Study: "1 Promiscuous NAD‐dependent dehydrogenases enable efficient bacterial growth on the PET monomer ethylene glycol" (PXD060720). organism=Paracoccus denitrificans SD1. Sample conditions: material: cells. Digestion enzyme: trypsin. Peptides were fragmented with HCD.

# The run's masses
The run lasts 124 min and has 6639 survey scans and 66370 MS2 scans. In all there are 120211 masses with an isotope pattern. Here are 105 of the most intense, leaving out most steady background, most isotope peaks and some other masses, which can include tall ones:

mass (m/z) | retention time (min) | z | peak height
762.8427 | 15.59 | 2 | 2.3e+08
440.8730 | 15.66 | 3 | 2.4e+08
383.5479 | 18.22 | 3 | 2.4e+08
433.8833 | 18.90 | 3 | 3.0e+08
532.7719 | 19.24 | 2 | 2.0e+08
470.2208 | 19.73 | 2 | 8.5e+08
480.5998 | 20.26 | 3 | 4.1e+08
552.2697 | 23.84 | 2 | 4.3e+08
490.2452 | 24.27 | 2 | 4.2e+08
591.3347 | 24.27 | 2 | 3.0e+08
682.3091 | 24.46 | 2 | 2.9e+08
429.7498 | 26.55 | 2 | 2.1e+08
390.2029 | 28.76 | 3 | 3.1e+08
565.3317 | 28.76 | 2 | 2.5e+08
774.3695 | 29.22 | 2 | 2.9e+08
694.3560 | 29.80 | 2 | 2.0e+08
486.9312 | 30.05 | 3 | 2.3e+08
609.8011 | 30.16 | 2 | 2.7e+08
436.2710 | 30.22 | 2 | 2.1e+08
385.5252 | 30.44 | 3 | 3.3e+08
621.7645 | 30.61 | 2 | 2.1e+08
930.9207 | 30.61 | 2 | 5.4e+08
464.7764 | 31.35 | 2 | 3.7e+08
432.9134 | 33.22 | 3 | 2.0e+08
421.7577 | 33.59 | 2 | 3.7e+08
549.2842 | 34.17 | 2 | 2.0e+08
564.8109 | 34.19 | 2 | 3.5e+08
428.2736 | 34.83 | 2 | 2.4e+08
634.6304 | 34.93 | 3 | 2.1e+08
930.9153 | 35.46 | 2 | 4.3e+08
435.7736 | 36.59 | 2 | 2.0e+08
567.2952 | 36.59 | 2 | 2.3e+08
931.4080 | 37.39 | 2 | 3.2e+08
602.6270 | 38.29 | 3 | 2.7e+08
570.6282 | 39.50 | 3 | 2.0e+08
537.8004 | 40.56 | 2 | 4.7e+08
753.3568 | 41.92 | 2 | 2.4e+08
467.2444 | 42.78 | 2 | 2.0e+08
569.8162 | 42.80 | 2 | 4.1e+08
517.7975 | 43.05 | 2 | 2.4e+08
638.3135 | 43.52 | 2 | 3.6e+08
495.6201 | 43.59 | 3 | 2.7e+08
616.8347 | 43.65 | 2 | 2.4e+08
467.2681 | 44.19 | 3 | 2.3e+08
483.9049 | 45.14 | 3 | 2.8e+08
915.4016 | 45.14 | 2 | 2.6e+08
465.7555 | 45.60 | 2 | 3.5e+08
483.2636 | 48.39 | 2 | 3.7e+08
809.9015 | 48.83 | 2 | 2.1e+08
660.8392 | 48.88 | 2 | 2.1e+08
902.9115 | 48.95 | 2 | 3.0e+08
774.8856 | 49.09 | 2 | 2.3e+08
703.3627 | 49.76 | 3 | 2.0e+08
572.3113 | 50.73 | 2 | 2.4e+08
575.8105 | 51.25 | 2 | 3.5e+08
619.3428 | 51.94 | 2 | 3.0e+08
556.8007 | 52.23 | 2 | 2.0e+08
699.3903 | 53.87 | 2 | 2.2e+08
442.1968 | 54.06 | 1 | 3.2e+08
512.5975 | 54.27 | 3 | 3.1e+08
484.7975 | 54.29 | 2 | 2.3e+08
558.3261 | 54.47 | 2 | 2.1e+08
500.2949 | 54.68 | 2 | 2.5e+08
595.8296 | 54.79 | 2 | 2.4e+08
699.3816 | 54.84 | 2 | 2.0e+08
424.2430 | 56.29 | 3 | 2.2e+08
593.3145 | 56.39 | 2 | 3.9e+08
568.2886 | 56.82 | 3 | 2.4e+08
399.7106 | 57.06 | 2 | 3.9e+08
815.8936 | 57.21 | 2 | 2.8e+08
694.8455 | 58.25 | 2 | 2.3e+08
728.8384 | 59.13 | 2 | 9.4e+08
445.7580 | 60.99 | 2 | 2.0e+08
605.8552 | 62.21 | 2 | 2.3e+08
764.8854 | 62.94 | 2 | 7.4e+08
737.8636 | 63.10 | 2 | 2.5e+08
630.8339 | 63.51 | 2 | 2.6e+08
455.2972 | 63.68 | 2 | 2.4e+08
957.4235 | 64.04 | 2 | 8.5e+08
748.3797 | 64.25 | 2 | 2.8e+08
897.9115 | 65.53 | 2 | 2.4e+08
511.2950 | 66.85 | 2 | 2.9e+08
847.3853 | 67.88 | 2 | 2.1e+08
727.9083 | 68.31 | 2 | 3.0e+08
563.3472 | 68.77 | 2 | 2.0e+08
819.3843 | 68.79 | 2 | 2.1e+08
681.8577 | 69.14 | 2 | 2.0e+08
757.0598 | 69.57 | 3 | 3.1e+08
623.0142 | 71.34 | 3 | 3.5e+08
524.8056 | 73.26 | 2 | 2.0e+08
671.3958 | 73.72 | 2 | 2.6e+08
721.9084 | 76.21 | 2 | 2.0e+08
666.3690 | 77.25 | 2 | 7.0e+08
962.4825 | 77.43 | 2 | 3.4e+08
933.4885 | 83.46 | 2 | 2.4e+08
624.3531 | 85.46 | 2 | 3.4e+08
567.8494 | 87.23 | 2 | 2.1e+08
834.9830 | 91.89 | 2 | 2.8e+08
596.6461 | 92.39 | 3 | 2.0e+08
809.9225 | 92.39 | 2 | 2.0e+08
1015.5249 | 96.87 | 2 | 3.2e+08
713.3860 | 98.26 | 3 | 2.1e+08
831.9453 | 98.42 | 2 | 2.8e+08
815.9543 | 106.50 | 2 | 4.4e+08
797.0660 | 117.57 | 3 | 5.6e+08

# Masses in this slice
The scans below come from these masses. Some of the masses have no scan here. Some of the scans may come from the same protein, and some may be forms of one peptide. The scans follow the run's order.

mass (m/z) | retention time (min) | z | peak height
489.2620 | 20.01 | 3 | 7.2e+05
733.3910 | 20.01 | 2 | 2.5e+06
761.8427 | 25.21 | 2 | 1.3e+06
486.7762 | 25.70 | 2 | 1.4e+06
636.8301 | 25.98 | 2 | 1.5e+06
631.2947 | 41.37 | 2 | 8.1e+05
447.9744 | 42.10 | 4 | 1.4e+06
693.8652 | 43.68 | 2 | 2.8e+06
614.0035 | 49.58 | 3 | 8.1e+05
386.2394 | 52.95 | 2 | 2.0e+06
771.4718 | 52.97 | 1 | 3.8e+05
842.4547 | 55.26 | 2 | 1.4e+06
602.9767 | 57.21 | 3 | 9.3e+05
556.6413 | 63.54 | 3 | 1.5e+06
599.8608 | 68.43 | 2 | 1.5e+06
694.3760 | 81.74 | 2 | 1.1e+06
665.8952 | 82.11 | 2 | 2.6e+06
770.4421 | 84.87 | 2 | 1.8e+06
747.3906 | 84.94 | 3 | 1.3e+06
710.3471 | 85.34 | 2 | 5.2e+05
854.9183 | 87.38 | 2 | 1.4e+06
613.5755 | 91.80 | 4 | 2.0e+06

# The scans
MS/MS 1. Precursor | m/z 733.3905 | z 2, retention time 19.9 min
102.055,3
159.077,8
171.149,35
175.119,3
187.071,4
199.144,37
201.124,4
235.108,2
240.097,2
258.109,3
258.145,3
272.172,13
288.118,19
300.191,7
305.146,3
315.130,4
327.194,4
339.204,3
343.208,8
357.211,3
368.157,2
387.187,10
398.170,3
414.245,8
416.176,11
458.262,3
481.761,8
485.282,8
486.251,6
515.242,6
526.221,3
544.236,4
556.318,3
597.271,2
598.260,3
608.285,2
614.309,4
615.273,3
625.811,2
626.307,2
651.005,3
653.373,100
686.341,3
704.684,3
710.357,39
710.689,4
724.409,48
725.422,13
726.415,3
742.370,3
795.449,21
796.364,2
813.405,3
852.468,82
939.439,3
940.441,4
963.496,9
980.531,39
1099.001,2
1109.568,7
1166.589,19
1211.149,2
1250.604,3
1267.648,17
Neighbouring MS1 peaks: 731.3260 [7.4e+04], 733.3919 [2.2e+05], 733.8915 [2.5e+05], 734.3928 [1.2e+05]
Sequence: VVTGEQGAAPAAAAPR, probability 99%
Labelled peaks: {"175.119": "y1", "272.172": "y2", "343.208": "y3", "414.245": "y4", "485.282": "y5", "556.318": "y6", "653.373": "y7", "724.409": "y8", "795.449": "y9", "852.468": "y10", "980.531": "y11", "1109.568": "y12", "1166.589": "y13", "1267.648": "y14", "199.144": "b2", "300.191": "b3", "357.211": "b4", "486.251": "b5", "614.309": "b6", "742.370": "b8", "813.405": "b9", "1250.604": "y14-NH3", "625.811": "y14-NH3++", "339.204": "b4-H2O", "963.496": "b11-H2O", "171.149": "a2", "458.262": "a5", "159.077": "int(TG)", "187.071": "int(GE)", "201.124": "int(VT)", "240.097": "int(EQ-H2O)", "258.109": "int(EQ)", "258.145": "int(VTG)", "288.118": "int(TGE)", "315.130": "int(GEQ)", "387.187": "int(VTGE)", "416.176": "int(TGEQ)", "102.055": "Imm-E", "626.307": "y14-NH3++ isotope"}

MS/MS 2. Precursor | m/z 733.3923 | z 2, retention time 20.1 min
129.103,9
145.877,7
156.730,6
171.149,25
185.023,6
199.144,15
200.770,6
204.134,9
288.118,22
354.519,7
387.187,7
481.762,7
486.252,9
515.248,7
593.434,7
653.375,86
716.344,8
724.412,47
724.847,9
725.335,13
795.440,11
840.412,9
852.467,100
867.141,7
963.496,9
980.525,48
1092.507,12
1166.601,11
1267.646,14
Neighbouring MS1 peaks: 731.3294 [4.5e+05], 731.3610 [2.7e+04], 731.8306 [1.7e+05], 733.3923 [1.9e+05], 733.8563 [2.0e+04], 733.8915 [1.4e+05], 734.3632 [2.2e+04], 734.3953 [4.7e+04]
Same precursor as scan 1 and at about the same time. The peaks in common include that scan's b5, y7, y8, y9, y10, y11, y13 and y14.
Sequence: VVTGEQGAAPAAAAPR, probability 90%
Labelled peaks: {"653.375": "y7", "724.412": "y8", "795.440": "y9", "852.467": "y10", "980.525": "y11", "1166.601": "y13", "1267.646": "y14", "199.144": "b2", "486.252": "b5", "725.335": "b8-NH3", "963.496": "b11-H2O", "171.149": "a2", "288.118": "int(TGE)", "387.187": "int(VTGE)"}

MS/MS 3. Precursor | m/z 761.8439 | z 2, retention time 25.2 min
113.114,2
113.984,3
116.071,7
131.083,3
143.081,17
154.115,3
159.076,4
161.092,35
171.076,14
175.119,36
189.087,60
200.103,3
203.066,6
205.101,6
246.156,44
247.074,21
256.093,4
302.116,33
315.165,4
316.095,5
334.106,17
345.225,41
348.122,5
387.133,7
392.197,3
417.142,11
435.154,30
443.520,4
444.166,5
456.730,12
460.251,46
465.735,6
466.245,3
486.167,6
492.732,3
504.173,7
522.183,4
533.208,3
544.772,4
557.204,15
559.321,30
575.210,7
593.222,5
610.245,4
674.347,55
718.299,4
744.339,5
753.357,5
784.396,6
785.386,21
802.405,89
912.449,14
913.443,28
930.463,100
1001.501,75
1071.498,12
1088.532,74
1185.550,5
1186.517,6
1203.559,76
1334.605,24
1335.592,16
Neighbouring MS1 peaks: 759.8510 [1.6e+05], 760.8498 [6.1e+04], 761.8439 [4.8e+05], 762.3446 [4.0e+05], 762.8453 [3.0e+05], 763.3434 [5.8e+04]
Sequence: STMDSAQQDVDVAR, probability 99%
Labelled peaks: {"175.119": "y1", "246.156": "y2", "345.225": "y3", "460.251": "y4", "559.321": "y5", "674.347": "y6", "802.405": "y7", "930.463": "y8", "465.735": "y8++", "1001.501": "y9", "1088.532": "y10", "544.772": "y10++", "1203.559": "y11", "1334.605": "y12", "189.087": "b2", "435.154": "b4", "522.183": "b5", "593.222": "b6", "784.396": "y7-H2O", "785.386": "y7-NH3", "912.449": "y8-H2O", "913.443": "y8-NH3", "456.730": "y8-H2O++", "1071.498": "y10-NH3", "1185.550": "y11-H2O", "171.076": "b2-H2O", "302.116": "b3-H2O", "417.142": "b4-H2O", "504.173": "b5-H2O", "575.210": "b6-H2O", "161.092": "a2", "131.083": "int(SA-CO)", "159.076": "int(SA)", "200.103": "int(AQ)", "203.066": "int(DS)", "247.074": "int(MD)", "316.095": "int(MDS-H2O)", "334.106": "int(MDS)", "348.122": "int(TMD)"}

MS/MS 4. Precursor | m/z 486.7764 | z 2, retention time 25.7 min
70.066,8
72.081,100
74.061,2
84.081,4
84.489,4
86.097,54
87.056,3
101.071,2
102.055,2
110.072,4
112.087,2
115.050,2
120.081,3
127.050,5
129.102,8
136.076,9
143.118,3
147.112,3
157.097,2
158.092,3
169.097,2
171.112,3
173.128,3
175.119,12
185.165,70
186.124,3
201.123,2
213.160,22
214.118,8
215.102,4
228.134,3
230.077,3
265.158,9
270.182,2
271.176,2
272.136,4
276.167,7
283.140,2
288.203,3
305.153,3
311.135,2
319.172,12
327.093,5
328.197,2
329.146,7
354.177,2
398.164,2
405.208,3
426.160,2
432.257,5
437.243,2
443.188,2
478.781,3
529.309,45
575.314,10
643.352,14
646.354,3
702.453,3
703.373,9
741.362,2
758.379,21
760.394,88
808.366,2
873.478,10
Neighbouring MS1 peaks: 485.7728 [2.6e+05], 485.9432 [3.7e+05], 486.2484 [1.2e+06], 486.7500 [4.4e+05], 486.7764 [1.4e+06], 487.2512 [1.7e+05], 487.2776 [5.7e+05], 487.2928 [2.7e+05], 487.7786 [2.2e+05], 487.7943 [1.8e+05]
Sequence: VLGGAGIETR, probability 99%
Labelled peaks: {"175.119": "y1", "276.167": "y2", "405.208": "y3", "575.314": "y5", "646.354": "y6", "703.373": "y7", "760.394": "y8", "873.478": "y9", "437.243": "y9++", "213.160": "b2", "270.182": "b3", "158.092": "y1-NH3", "185.165": "a2", "143.118": "int(LG-CO)", "171.112": "int(LG)", "228.134": "int(LGG)", "72.081": "Imm-V", "74.061": "Imm-T", "86.097": "Imm-L/I", "102.055": "Imm-E", "112.087": "Imm-R-NH3"}
Looks chimeric with: GGVDNPLGSR/2 at m/z 486.25, with b2 115.050, b3 214.118, y3 319.172, b4 329.146, y4 432.257, b5 443.188, y5 529.309, y6 643.352, y7 758.379

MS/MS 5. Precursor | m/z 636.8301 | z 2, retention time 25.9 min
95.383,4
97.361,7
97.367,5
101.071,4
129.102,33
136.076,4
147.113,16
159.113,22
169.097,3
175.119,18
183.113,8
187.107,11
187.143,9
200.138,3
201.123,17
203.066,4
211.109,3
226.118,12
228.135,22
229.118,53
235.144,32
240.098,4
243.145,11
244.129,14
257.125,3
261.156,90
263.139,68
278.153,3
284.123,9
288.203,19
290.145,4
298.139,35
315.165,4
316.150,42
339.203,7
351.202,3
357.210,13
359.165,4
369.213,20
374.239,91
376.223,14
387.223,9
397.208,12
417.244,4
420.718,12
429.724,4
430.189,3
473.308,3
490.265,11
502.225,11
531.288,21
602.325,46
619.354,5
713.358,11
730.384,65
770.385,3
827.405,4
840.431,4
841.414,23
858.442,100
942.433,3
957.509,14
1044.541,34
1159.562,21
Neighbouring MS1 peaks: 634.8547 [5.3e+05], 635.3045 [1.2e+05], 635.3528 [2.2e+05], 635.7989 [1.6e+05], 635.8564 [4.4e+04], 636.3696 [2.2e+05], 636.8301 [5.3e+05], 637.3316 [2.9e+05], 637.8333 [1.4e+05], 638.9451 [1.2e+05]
Sequence: IDSVQQANELR, probability 99%
Labelled peaks: {"175.119": "y1", "288.203": "y2", "417.244": "y3", "531.288": "y4", "602.325": "y5", "730.384": "y6", "858.442": "y7", "429.724": "y7++", "957.509": "y8", "1044.541": "y9", "1159.562": "y10", "229.118": "b2", "316.150": "b3", "713.358": "y6-NH3", "840.431": "y7-H2O", "841.414": "y7-NH3", "420.718": "y7-H2O++", "211.109": "b2-H2O", "298.139": "b3-H2O", "397.208": "b4-H2O", "201.123": "a2", "159.113": "int(SV-CO)", "169.097": "int(SV-H2O)", "187.107": "int(SV)", "200.138": "int(VQ-CO)", "203.066": "int(DS)", "228.135": "int(VQ)", "257.125": "int(QQ)", "315.165": "int(SVQ)", "430.189": "int(DSVQ)", "101.071": "Imm-Q"}

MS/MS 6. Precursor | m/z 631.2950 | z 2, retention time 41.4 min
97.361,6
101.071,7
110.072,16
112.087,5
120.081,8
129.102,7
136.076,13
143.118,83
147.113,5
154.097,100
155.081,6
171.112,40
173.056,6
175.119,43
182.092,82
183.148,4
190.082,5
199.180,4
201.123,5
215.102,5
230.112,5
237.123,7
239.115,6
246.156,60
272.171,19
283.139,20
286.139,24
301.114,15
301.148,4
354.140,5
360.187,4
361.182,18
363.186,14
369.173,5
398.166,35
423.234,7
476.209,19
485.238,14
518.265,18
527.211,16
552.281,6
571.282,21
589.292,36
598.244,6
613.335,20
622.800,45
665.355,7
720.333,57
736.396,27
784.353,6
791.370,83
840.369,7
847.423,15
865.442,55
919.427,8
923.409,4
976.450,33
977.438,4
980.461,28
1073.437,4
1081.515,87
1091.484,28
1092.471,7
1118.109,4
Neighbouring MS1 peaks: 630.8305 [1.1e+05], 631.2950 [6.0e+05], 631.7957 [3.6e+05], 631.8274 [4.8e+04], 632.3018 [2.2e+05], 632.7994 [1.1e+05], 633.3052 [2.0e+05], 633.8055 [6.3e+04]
Sequence: GLDGQAMLDDAR, probability 99%
Labelled peaks: {"175.119": "y1", "246.156": "y2", "361.182": "y3", "476.209": "y4", "589.292": "y5", "720.333": "y6", "791.370": "y7", "919.427": "y8", "976.450": "y9", "1091.484": "y10", "171.112": "b2", "286.139": "b3", "571.282": "y5-H2O", "143.118": "a2", "173.056": "int(DG)", "301.114": "int(DGQ)", "101.071": "Imm-Q", "112.087": "Imm-R-NH3"}

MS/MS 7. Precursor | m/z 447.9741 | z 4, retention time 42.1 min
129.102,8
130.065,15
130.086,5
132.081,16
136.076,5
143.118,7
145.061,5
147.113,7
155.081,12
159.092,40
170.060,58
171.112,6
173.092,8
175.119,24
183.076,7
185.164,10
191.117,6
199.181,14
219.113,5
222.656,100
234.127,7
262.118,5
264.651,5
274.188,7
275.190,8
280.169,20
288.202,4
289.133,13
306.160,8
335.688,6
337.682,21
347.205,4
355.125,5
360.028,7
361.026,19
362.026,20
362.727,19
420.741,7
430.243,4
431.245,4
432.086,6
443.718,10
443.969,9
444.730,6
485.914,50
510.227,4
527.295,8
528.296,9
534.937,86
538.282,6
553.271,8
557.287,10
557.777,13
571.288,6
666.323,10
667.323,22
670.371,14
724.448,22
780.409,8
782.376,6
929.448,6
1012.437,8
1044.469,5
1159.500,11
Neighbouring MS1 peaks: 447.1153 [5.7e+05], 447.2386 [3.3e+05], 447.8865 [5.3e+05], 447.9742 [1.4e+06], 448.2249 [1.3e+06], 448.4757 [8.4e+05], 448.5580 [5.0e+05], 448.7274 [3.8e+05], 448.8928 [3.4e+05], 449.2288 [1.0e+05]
Sequence: WFGQRPEVDDDLRR, probability 99%
Labelled peaks: {"175.119": "y1", "222.656": "y3++", "280.169": "y4++", "337.682": "y5++", "444.730": "y7++", "557.777": "y9++", "485.914": "y12+++", "534.937": "y13+++", "306.160": "a2", "443.718": "precursor-NH3++++", "159.092": "Imm-W", "443.969": "precursor-NH3++++ isotope"}

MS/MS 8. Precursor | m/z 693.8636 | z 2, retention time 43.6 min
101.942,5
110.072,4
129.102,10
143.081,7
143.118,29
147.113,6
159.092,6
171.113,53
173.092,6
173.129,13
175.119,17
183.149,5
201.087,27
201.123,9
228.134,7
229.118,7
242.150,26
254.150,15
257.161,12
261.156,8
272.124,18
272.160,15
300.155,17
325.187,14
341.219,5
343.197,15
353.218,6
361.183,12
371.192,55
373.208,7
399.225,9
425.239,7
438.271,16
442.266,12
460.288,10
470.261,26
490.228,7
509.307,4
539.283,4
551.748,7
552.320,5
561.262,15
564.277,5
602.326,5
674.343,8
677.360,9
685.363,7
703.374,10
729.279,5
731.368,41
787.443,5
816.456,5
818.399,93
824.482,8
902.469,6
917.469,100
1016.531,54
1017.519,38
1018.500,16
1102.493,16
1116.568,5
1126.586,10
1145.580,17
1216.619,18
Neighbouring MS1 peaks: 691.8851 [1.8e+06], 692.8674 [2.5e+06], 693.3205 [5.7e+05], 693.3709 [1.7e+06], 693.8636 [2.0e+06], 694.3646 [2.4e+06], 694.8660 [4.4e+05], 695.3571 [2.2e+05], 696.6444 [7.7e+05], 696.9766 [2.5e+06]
Sequence: VAAEVVSGLAEGER, probability 99%
Labelled peaks: {"175.119": "y1", "361.183": "y3", "490.228": "y4", "561.262": "y5", "674.343": "y6", "731.368": "y7", "818.399": "y8", "917.469": "y9", "1016.531": "y10", "1145.580": "y11", "1216.619": "y12", "171.113": "b2", "242.150": "b3", "371.192": "b4", "470.261": "b5", "143.118": "a2", "343.197": "a4", "442.266": "a5", "143.081": "int(AA)", "173.092": "int(AE-CO)", "201.087": "int(AE)", "201.123": "int(EV-CO)", "229.118": "int(EV)", "272.124": "int(AAE)", "300.155": "int(AEV)", "399.225": "int(AEVV)"}

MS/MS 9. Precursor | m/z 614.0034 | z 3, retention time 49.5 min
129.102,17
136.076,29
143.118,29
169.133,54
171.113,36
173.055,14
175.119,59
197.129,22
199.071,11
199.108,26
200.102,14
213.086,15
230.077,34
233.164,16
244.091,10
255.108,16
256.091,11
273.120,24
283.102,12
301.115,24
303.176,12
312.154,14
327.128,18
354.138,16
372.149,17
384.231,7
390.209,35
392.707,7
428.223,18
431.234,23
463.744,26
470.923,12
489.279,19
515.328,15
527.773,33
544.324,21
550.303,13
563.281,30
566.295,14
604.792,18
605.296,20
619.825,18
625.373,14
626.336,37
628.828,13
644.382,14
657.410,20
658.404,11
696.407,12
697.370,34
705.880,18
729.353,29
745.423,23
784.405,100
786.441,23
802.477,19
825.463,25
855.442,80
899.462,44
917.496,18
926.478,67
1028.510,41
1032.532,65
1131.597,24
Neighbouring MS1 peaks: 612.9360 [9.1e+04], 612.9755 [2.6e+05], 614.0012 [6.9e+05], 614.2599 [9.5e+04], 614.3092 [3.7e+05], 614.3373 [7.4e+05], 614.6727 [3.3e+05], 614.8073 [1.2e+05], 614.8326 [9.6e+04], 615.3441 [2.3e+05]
Sequence: RVQLQAETQELIQQR, probability 99%
Labelled peaks: {"175.119": "y1", "303.176": "y2", "431.234": "y3", "544.324": "y4", "657.410": "y5", "786.441": "y6", "384.231": "b3", "625.373": "b5", "696.407": "b6", "825.463": "b7", "784.405": "y13-NH3++"}

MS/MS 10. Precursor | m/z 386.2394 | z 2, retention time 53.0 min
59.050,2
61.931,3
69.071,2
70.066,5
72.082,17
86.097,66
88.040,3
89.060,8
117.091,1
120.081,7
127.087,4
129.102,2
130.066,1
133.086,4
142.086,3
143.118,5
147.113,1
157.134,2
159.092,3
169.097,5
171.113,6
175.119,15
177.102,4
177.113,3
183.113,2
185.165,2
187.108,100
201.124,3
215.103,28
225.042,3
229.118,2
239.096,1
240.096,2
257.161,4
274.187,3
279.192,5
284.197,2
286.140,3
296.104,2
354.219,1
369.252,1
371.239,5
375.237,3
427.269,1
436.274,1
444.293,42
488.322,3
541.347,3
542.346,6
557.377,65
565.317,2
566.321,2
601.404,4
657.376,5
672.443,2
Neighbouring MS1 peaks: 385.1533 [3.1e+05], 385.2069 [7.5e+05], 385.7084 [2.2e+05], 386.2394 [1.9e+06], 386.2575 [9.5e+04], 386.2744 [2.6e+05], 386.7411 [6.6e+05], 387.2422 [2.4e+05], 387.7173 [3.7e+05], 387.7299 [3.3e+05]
Sequence: DVLGLVR, probability 90%
Labelled peaks: {"175.119": "y1", "274.187": "y2", "444.293": "y4", "557.377": "y5", "279.192": "y5++", "215.103": "b2", "257.161": "y2-NH3", "427.269": "y4-NH3", "88.040": "a1", "187.108": "a2", "143.118": "int(LG-CO)", "171.113": "int(LG)", "284.197": "int(LGL)", "72.082": "Imm-V", "86.097": "Imm-L/I"}

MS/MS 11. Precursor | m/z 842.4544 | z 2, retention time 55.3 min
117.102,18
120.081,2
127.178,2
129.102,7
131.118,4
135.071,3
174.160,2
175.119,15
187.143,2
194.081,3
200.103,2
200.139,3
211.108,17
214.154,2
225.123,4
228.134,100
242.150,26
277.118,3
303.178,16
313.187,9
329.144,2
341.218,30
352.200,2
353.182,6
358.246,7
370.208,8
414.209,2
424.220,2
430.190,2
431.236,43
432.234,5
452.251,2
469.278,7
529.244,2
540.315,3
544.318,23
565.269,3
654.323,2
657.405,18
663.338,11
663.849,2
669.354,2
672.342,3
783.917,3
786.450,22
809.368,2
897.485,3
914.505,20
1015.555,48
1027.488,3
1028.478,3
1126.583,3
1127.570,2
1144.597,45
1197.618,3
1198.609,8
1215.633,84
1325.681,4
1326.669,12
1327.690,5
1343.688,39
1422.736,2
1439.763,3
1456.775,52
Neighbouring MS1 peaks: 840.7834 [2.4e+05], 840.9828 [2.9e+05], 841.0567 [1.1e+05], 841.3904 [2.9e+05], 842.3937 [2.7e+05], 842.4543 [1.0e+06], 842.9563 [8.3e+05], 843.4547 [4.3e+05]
Against scan 9, this peptide measures about 156.09 Da lighter. Shared peaks include that scan's y1, y2, y3, y4, y5 and y6. Shifted by that mass: scan 9's b3 to 228.134 (b2 here), b5 to 469.278 (b4 here), b6 to 540.315 (b5 here), b7 to 669.354 (b6 here).
Sequence: VQLQAETQELIQQR, probability 99%
Labelled peaks: {"175.119": "y1", "303.178": "y2", "431.236": "y3", "544.318": "y4", "657.405": "y5", "786.450": "y6", "914.505": "y7", "1015.555": "y8", "1144.597": "y9", "1215.633": "y10", "1343.688": "y11", "672.342": "y11++", "1456.775": "y12", "228.134": "b2", "341.218": "b3", "469.278": "b4", "540.315": "b5", "669.354": "b6", "414.209": "y3-NH3", "897.485": "y7-NH3", "1126.583": "y9-H2O", "1127.570": "y9-NH3", "1197.618": "y10-H2O", "1198.609": "y10-NH3", "1325.681": "y11-H2O", "1326.669": "y11-NH3", "663.338": "y11-H2O++", "1439.763": "y12-NH3", "783.917": "y13-H2O++", "211.108": "b2-NH3", "452.251": "b4-NH3", "200.139": "a2", "200.103": "int(QA)", "214.154": "int(QL-CO)", "242.150": "int(QL)", "313.187": "int(LQA)", "329.144": "int(QAE)", "370.208": "int(QLQ)"}

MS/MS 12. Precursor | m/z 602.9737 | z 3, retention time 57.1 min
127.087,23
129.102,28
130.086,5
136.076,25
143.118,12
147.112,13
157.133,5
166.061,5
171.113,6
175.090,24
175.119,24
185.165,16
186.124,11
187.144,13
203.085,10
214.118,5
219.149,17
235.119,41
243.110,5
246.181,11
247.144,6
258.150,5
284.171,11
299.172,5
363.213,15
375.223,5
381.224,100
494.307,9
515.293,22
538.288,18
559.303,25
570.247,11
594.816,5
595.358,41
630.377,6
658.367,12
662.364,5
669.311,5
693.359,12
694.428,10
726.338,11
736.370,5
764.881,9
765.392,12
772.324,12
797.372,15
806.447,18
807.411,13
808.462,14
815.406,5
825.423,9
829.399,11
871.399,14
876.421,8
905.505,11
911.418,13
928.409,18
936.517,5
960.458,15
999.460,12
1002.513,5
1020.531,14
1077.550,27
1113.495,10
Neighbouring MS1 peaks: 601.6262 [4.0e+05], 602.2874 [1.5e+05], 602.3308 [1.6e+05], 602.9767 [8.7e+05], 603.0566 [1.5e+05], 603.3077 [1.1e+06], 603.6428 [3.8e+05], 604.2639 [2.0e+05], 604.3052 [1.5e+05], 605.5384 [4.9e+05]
Sequence: AMPHMGFVGANVTIPHK, probability 99%
Labelled peaks: {"147.112": "y1", "284.171": "y2", "381.224": "y3", "494.307": "y4", "595.358": "y5", "694.428": "y6", "808.462": "y7", "936.517": "y9", "203.085": "b2", "772.324": "b7", "871.399": "b8", "928.409": "b9", "999.460": "b10", "1113.495": "b11", "129.102": "y1-H2O", "130.086": "y1-NH3", "363.213": "y3-H2O", "175.090": "a2", "243.110": "int(GAN)", "570.247": "int(PHMGF)"}
Looks chimeric with: KGDVIEIFER/2 at m/z 603.33, with y1 175.119, b2 186.124, y5 693.359, y7 905.505, y8 1020.531, y9 1077.550

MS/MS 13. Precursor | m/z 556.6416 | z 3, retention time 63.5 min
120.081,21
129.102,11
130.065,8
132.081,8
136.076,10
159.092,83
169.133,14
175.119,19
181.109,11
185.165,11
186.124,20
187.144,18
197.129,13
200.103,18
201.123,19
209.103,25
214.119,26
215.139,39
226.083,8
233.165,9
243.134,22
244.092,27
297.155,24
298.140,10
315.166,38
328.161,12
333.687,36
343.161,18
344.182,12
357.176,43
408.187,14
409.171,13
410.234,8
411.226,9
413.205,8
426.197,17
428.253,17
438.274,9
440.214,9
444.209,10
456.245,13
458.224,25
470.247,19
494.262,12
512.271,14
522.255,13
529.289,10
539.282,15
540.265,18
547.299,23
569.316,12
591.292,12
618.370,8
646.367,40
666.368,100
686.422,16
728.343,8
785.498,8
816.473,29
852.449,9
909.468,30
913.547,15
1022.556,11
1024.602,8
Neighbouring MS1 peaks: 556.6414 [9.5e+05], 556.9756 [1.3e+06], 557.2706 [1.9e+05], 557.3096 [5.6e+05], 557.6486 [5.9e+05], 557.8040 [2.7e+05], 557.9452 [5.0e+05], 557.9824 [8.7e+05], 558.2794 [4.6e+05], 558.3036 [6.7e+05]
Sequence: HAPLAGVIGWPVAHSR, probability 99%
Labelled peaks: {"175.119": "y1", "470.247": "y4", "569.316": "y5", "666.368": "y6", "333.687": "y6++", "852.449": "y7", "909.468": "y8", "1022.556": "y9", "209.103": "b2", "547.299": "b6", "646.367": "b7", "816.473": "b9", "529.289": "b6-H2O", "181.109": "a2", "618.370": "a7", "438.274": "int(PLAGV)", "159.092": "Imm-W"}

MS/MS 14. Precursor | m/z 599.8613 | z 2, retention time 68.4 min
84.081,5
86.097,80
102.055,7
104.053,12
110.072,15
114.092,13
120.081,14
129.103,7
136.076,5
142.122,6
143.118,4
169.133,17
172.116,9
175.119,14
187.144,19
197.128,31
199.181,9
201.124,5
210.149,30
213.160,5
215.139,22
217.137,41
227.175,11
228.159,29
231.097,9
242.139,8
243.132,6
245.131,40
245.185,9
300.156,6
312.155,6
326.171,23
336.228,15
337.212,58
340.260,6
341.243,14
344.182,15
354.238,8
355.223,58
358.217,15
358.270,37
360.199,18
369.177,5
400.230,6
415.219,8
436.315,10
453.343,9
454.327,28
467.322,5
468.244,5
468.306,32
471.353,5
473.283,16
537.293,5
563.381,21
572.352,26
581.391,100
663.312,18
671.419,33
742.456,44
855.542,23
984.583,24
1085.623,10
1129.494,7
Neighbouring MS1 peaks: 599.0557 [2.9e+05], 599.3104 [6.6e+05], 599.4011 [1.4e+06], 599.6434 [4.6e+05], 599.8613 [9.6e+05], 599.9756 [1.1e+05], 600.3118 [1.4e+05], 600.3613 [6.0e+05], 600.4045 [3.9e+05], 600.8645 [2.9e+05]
Sequence: ITELAVVLGQR, probability 99%
Labelled peaks: {"175.119": "y1", "360.199": "y3", "473.283": "y4", "572.352": "y5", "671.419": "y6", "742.456": "y7", "855.542": "y8", "984.583": "y9", "1085.623": "y10", "215.139": "b2", "344.182": "b3", "197.128": "b2-H2O", "326.171": "b3-H2O", "187.144": "a2", "415.219": "int(TELA)", "86.097": "Imm-L/I", "102.055": "Imm-E"}

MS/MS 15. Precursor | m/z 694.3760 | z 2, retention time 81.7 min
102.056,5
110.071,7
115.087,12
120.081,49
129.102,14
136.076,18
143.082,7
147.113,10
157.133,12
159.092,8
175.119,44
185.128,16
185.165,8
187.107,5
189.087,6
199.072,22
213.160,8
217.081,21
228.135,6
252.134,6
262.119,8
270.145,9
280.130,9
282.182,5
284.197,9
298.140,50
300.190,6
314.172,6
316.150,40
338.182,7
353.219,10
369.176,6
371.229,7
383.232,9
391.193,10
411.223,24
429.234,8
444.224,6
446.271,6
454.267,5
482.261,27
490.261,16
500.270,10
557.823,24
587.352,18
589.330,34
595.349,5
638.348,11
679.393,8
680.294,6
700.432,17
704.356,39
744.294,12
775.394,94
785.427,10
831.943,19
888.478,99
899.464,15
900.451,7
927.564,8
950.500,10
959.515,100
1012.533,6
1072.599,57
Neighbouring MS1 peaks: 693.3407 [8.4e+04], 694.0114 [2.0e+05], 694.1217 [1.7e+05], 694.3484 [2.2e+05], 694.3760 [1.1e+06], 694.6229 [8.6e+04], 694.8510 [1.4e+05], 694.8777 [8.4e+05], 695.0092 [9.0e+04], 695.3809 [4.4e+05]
Sequence: ESVLALADVVTDR, probability 99%
Labelled peaks: {"175.119": "y1", "391.193": "y3", "490.261": "y4", "589.330": "y5", "704.356": "y6", "775.394": "y7", "888.478": "y8", "959.515": "y9", "1072.599": "y10", "217.081": "b2", "316.150": "b3", "429.234": "b4", "500.270": "b5", "199.072": "b2-H2O", "298.140": "b3-H2O", "411.223": "b4-H2O", "482.261": "b5-H2O", "595.349": "b6-H2O", "102.056": "a1", "189.087": "a2", "157.133": "int(LA-CO)", "185.128": "int(LA)", "185.165": "int(VL-CO)", "187.107": "int(SV)", "213.160": "int(VL)", "282.182": "int(SVL-H2O)", "284.197": "int(VLA)", "300.190": "int(SVL)", "314.172": "int(DVV)", "371.229": "int(SVLA)"}

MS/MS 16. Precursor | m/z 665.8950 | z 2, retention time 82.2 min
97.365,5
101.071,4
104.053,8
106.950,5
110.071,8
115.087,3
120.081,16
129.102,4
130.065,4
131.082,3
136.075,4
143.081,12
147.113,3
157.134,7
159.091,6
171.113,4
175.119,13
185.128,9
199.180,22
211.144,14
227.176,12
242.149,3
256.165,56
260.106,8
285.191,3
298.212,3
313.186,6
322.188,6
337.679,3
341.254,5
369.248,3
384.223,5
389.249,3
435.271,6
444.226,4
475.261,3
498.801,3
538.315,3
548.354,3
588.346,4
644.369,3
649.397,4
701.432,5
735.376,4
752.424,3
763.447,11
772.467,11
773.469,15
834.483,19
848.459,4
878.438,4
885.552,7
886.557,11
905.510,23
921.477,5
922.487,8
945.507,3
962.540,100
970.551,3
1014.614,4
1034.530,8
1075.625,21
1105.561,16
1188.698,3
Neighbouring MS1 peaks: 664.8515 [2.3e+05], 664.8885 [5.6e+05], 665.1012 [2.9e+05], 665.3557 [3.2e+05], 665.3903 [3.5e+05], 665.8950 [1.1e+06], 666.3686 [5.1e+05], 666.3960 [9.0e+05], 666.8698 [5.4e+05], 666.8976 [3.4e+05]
Sequence: AALIGAANTLIFR, probability 99%
Labelled peaks: {"175.119": "y1", "322.188": "y2", "435.271": "y3", "548.354": "y4", "649.397": "y5", "763.447": "y6", "834.483": "y7", "905.510": "y8", "962.540": "y9", "1075.625": "y10", "538.315": "y10++", "1188.698": "y11", "143.081": "b2", "256.165": "b3", "369.248": "b4", "945.507": "y9-NH3", "115.087": "a2", "341.254": "a4", "157.134": "int(AL-CO)", "171.113": "int(IG)", "185.128": "int(AL)", "242.149": "int(IGA)", "313.186": "int(IGAA)", "120.081": "Imm-F"}
Looks chimeric with: ILAEGLENVFAR/2 at m/z 666.37, with b2 227.176, b3 298.212, y6 735.376, y7 848.459, y9 1034.530, y10 1105.561

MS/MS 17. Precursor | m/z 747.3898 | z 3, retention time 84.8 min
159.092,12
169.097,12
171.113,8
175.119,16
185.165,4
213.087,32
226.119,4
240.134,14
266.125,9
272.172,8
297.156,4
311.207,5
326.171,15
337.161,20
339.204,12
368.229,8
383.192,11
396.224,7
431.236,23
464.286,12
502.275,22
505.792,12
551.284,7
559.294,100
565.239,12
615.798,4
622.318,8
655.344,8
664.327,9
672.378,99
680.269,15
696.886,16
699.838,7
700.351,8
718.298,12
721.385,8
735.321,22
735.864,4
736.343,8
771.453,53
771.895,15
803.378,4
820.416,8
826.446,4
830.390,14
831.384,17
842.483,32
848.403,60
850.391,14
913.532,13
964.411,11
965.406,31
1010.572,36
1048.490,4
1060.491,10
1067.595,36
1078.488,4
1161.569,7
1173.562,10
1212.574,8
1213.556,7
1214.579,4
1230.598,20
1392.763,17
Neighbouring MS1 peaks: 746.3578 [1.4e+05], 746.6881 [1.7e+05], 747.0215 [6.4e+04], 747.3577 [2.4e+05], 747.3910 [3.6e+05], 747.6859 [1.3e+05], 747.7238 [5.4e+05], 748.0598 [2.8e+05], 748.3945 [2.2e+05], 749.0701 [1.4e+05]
Sequence: QHAPDWIPDLGPAAVIGAGGAAR, probability 99%
Labelled peaks: {"175.119": "y1", "431.236": "y5", "502.275": "y6", "559.294": "y7", "672.378": "y8", "771.453": "y9", "842.483": "y10", "913.532": "y11", "1010.572": "y12", "505.792": "y12++", "1067.595": "y13", "1392.763": "y16", "696.886": "y16++", "266.125": "b2", "337.161": "b3", "735.321": "b6", "848.403": "b7", "1060.491": "b9", "1173.562": "b10", "1230.598": "b11", "615.798": "b11++", "664.327": "b12++", "699.838": "b13++", "655.344": "y8-NH3", "718.298": "b6-NH3", "830.390": "b7-H2O", "831.384": "b7-NH3", "1212.574": "b11-H2O", "1213.556": "b11-NH3", "169.097": "int(AP)", "171.113": "int(LG)", "213.087": "int(PD)", "226.119": "int(GPA)", "240.134": "int(PAA)", "297.156": "int(GPAA)", "326.171": "int(IPD)", "339.204": "int(LGPA)", "383.192": "int(PDLG)", "551.284": "int(PDLGPA)", "159.092": "Imm-W"}

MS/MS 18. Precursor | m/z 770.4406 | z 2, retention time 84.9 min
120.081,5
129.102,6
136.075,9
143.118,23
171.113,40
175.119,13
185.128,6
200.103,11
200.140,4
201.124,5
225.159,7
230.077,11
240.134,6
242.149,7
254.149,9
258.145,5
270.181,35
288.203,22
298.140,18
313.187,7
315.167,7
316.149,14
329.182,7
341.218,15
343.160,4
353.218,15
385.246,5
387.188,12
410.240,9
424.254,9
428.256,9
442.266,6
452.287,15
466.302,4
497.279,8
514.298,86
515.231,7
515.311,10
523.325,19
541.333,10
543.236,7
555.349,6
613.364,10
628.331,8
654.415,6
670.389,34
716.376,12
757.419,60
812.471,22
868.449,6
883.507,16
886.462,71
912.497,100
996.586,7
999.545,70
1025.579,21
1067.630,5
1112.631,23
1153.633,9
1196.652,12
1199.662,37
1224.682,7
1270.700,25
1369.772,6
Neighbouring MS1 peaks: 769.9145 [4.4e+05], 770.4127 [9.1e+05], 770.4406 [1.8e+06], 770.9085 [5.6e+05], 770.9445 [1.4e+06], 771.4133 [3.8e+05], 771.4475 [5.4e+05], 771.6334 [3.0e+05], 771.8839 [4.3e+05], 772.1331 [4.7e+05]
Sequence: AVVASLLESGVPELR, probability 99%
Labelled peaks: {"175.119": "y1", "288.203": "y2", "514.298": "y4", "613.364": "y5", "670.389": "y6", "757.419": "y7", "886.462": "y8", "999.545": "y9", "1112.631": "y10", "1199.662": "y11", "1270.700": "y12", "1369.772": "y13", "171.113": "b2", "270.181": "b3", "341.218": "b4", "541.333": "b6", "654.415": "b7", "868.449": "y8-H2O", "410.240": "b5-H2O", "523.325": "b6-H2O", "143.118": "a2", "201.124": "int(SL)", "240.134": "int(VAS-H2O)", "254.149": "int(GVP)", "258.145": "int(VAS)", "385.246": "int(ASLL)"}
Looks chimeric with: DSIAQLPVPLEMAR/2 at m/z 770.41, with b3 316.149, b4 387.188, b6 628.331, y6 716.376, y8 912.497, y9 1025.579, y10 1153.633, y11 1224.682

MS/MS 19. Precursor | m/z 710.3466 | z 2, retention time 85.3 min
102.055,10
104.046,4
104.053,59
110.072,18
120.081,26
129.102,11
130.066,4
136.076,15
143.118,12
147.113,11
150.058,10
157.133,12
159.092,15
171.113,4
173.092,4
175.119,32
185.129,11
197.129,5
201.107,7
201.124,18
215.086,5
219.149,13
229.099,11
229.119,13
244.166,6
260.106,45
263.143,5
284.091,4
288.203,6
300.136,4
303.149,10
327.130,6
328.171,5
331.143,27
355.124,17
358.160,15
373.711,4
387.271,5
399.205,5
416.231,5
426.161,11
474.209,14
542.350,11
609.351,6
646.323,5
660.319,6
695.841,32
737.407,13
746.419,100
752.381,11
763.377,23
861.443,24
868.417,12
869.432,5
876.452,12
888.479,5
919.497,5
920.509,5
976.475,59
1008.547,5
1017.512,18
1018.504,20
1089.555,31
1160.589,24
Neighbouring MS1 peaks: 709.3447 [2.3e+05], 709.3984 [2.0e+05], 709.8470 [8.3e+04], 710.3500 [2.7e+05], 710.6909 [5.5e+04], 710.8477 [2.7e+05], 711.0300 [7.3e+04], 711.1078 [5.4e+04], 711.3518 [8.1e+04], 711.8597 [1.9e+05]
Sequence: AGMALDDPFDVIR, probability 99%
Labelled peaks: {"175.119": "y1", "288.203": "y2", "387.271": "y3", "746.419": "y6", "373.711": "y6++", "861.443": "y7", "976.475": "y8", "1089.555": "y9", "1160.589": "y10", "646.323": "y11++", "260.106": "b3", "331.143": "b4", "303.149": "a4", "157.133": "int(AL-CO)", "185.129": "int(AL)", "201.124": "int(LD-CO)", "229.119": "int(LD)", "104.053": "Imm-M", "120.081": "Imm-F"}

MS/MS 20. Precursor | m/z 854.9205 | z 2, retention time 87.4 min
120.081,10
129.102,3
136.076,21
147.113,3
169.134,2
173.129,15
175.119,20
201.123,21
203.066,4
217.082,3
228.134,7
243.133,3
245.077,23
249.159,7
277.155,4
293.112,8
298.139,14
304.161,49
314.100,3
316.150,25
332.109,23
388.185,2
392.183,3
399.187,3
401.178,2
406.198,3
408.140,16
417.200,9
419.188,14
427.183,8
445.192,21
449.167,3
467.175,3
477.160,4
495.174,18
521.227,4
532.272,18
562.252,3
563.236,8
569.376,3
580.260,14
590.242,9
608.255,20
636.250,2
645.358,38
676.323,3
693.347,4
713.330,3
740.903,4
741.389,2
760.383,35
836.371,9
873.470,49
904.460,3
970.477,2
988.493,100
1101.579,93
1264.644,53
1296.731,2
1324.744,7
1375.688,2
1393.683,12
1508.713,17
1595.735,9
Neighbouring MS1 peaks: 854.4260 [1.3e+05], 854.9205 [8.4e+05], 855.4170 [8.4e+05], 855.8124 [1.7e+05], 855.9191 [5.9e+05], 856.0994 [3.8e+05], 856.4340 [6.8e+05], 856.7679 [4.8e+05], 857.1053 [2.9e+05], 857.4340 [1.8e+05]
Sequence: LSDEYLDLDLLDER, probability 95%
Labelled peaks: {"175.119": "y1", "304.161": "y2", "419.188": "y3", "532.272": "y4", "645.358": "y5", "760.383": "y6", "873.470": "y7", "988.493": "y8", "1101.579": "y9", "1264.644": "y10", "1393.683": "y11", "1508.713": "y12", "1595.735": "y13", "201.123": "b2", "316.150": "b3", "445.192": "b4", "608.255": "b5", "836.371": "b7", "401.178": "y3-H2O", "970.477": "y8-H2O", "298.139": "b3-H2O", "427.183": "b4-H2O", "590.242": "b5-H2O", "173.129": "a2", "417.200": "a4", "580.260": "a5", "203.066": "int(SD)", "217.082": "int(DE-CO)", "245.077": "int(DE)", "249.159": "int(YL-CO)", "277.155": "int(YL)", "293.112": "int(EY)", "314.100": "int(SDE-H2O)", "332.109": "int(SDE)", "388.185": "int(EYL-H2O)", "392.183": "int(YLD)", "406.198": "int(EYL)", "408.140": "int(DEY)", "495.174": "int(SDEY)", "521.227": "int(DEYL)", "136.076": "Imm-Y"}

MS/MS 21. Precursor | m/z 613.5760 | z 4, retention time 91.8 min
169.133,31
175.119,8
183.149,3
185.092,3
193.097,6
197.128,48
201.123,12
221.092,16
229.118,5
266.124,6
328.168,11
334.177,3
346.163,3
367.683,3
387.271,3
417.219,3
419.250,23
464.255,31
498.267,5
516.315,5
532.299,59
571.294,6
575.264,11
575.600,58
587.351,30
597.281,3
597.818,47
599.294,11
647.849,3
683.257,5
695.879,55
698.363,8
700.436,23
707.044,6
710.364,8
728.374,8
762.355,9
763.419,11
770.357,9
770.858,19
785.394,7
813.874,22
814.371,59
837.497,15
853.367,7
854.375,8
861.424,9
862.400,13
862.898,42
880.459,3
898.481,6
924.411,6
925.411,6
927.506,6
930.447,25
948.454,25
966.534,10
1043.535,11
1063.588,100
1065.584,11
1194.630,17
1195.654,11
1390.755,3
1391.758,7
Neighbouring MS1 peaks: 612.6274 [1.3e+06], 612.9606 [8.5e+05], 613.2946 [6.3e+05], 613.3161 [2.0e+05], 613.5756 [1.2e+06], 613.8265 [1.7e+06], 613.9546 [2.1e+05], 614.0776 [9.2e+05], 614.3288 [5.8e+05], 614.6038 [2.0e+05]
Sequence: YGIAGHYVSLPVMPEHLAEVLR, probability 99%
Labelled peaks: {"175.119": "y1", "387.271": "y3", "516.315": "y4", "587.351": "y5", "700.436": "y6", "837.497": "y7", "419.250": "y7++", "966.534": "y8", "1063.588": "y9", "532.299": "y9++", "1194.630": "y10", "597.818": "y10++", "1390.755": "y12", "695.879": "y12++", "464.255": "y12+++", "763.419": "y21+++", "221.092": "b2", "334.177": "b3", "599.294": "b6", "762.355": "b7", "861.424": "b8", "948.454": "b9", "930.447": "b9-H2O", "1043.535": "b10-H2O", "193.097": "a2", "571.294": "a6", "169.133": "int(PV-CO)", "197.128": "int(PV)", "201.123": "int(SL)", "229.118": "int(EV)", "266.124": "int(AGH)", "328.168": "int(PVM)"}

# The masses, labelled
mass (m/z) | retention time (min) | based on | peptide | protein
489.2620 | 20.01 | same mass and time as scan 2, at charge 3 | VVTGEQGAAPAAAAPR | Efflux transporter, RND family, MFP subunit (A1B678)
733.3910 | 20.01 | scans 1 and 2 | VVTGEQGAAPAAAAPR | Efflux transporter, RND family, MFP subunit (A1B678)
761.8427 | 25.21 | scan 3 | STMDSAQQDVDVAR | Efflux transporter, RND family, MFP subunit (A1B678)
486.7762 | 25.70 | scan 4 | VLGGAGIETR | Efflux transporter, RND family, MFP subunit (A1B678)
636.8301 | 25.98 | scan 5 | IDSVQQANELR | Efflux transporter, RND family, MFP subunit (A1B678)
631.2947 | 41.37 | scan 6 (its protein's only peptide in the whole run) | GLDGQAMLDDAR | TRAP dicarboxylate transporter-DctP subunit (A1B7S3) (rests on one peptide)
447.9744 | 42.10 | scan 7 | WFGQRPEVDDDLRR | aroE
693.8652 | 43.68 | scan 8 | VAAEVVSGLAEGER | Efflux transporter, RND family, MFP subunit (A1B678)
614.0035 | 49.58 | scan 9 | RVQLQAETQELIQQR | Septum formation initiator (A1B8W5)
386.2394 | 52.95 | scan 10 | DVLGLVR | Septum formation initiator (A1B8W5)
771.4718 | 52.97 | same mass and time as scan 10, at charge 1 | DVLGLVR | Septum formation initiator (A1B8W5)
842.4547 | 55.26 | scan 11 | VQLQAETQELIQQR | Septum formation initiator (A1B8W5)
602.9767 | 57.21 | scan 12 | AMPHMGFVGANVTIPHK | aroE
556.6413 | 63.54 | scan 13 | HAPLAGVIGWPVAHSR | aroE
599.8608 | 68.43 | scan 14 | ITELAVVLGQR | Efflux transporter, RND family, MFP subunit (A1B678)
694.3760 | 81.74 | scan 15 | ESVLALADVVTDR | aroE
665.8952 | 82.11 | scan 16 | AALIGAANTLIFR | aroE
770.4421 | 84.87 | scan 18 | AVVASLLESGVPELR | aroE
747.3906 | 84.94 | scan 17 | QHAPDWIPDLGPAAVIGAGGAAR | aroE
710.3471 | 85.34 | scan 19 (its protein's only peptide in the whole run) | AGMALDDPFDVIR | Transcriptional regulator, LysR family (A1B7K0) (rests on one peptide)
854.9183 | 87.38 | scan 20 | LSDEYLDLDLLDER | Septum formation initiator (A1B8W5)
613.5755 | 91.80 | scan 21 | YGIAGHYVSLPVMPEHLAEVLR | aroE

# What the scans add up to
- Scans 1, 2, 3, 4, 5, 8 and 14: 6 peptides of Efflux transporter, RND family, MFP subunit (Pden_2938, A1B678). These scans cover residues 115-125, 135-145, 187-200, 385-394 and 404-433 of its 444 residues.
- Scans 7, 12, 13, 15, 16, 17, 18 and 21: 8 peptides of Shikimate dehydrogenase (NADP(+)) (aroE, A1B5V3). These scans cover residues 10-25, 37-101, 122-159 and 265-278 of its 282 residues.
- Scans 9, 10, 11 and 20: 4 peptides of Septum formation initiator (Pden_3893, A1B8W5). These scans cover residues 37-51, 68-81 and 84-90 of its 97 residues.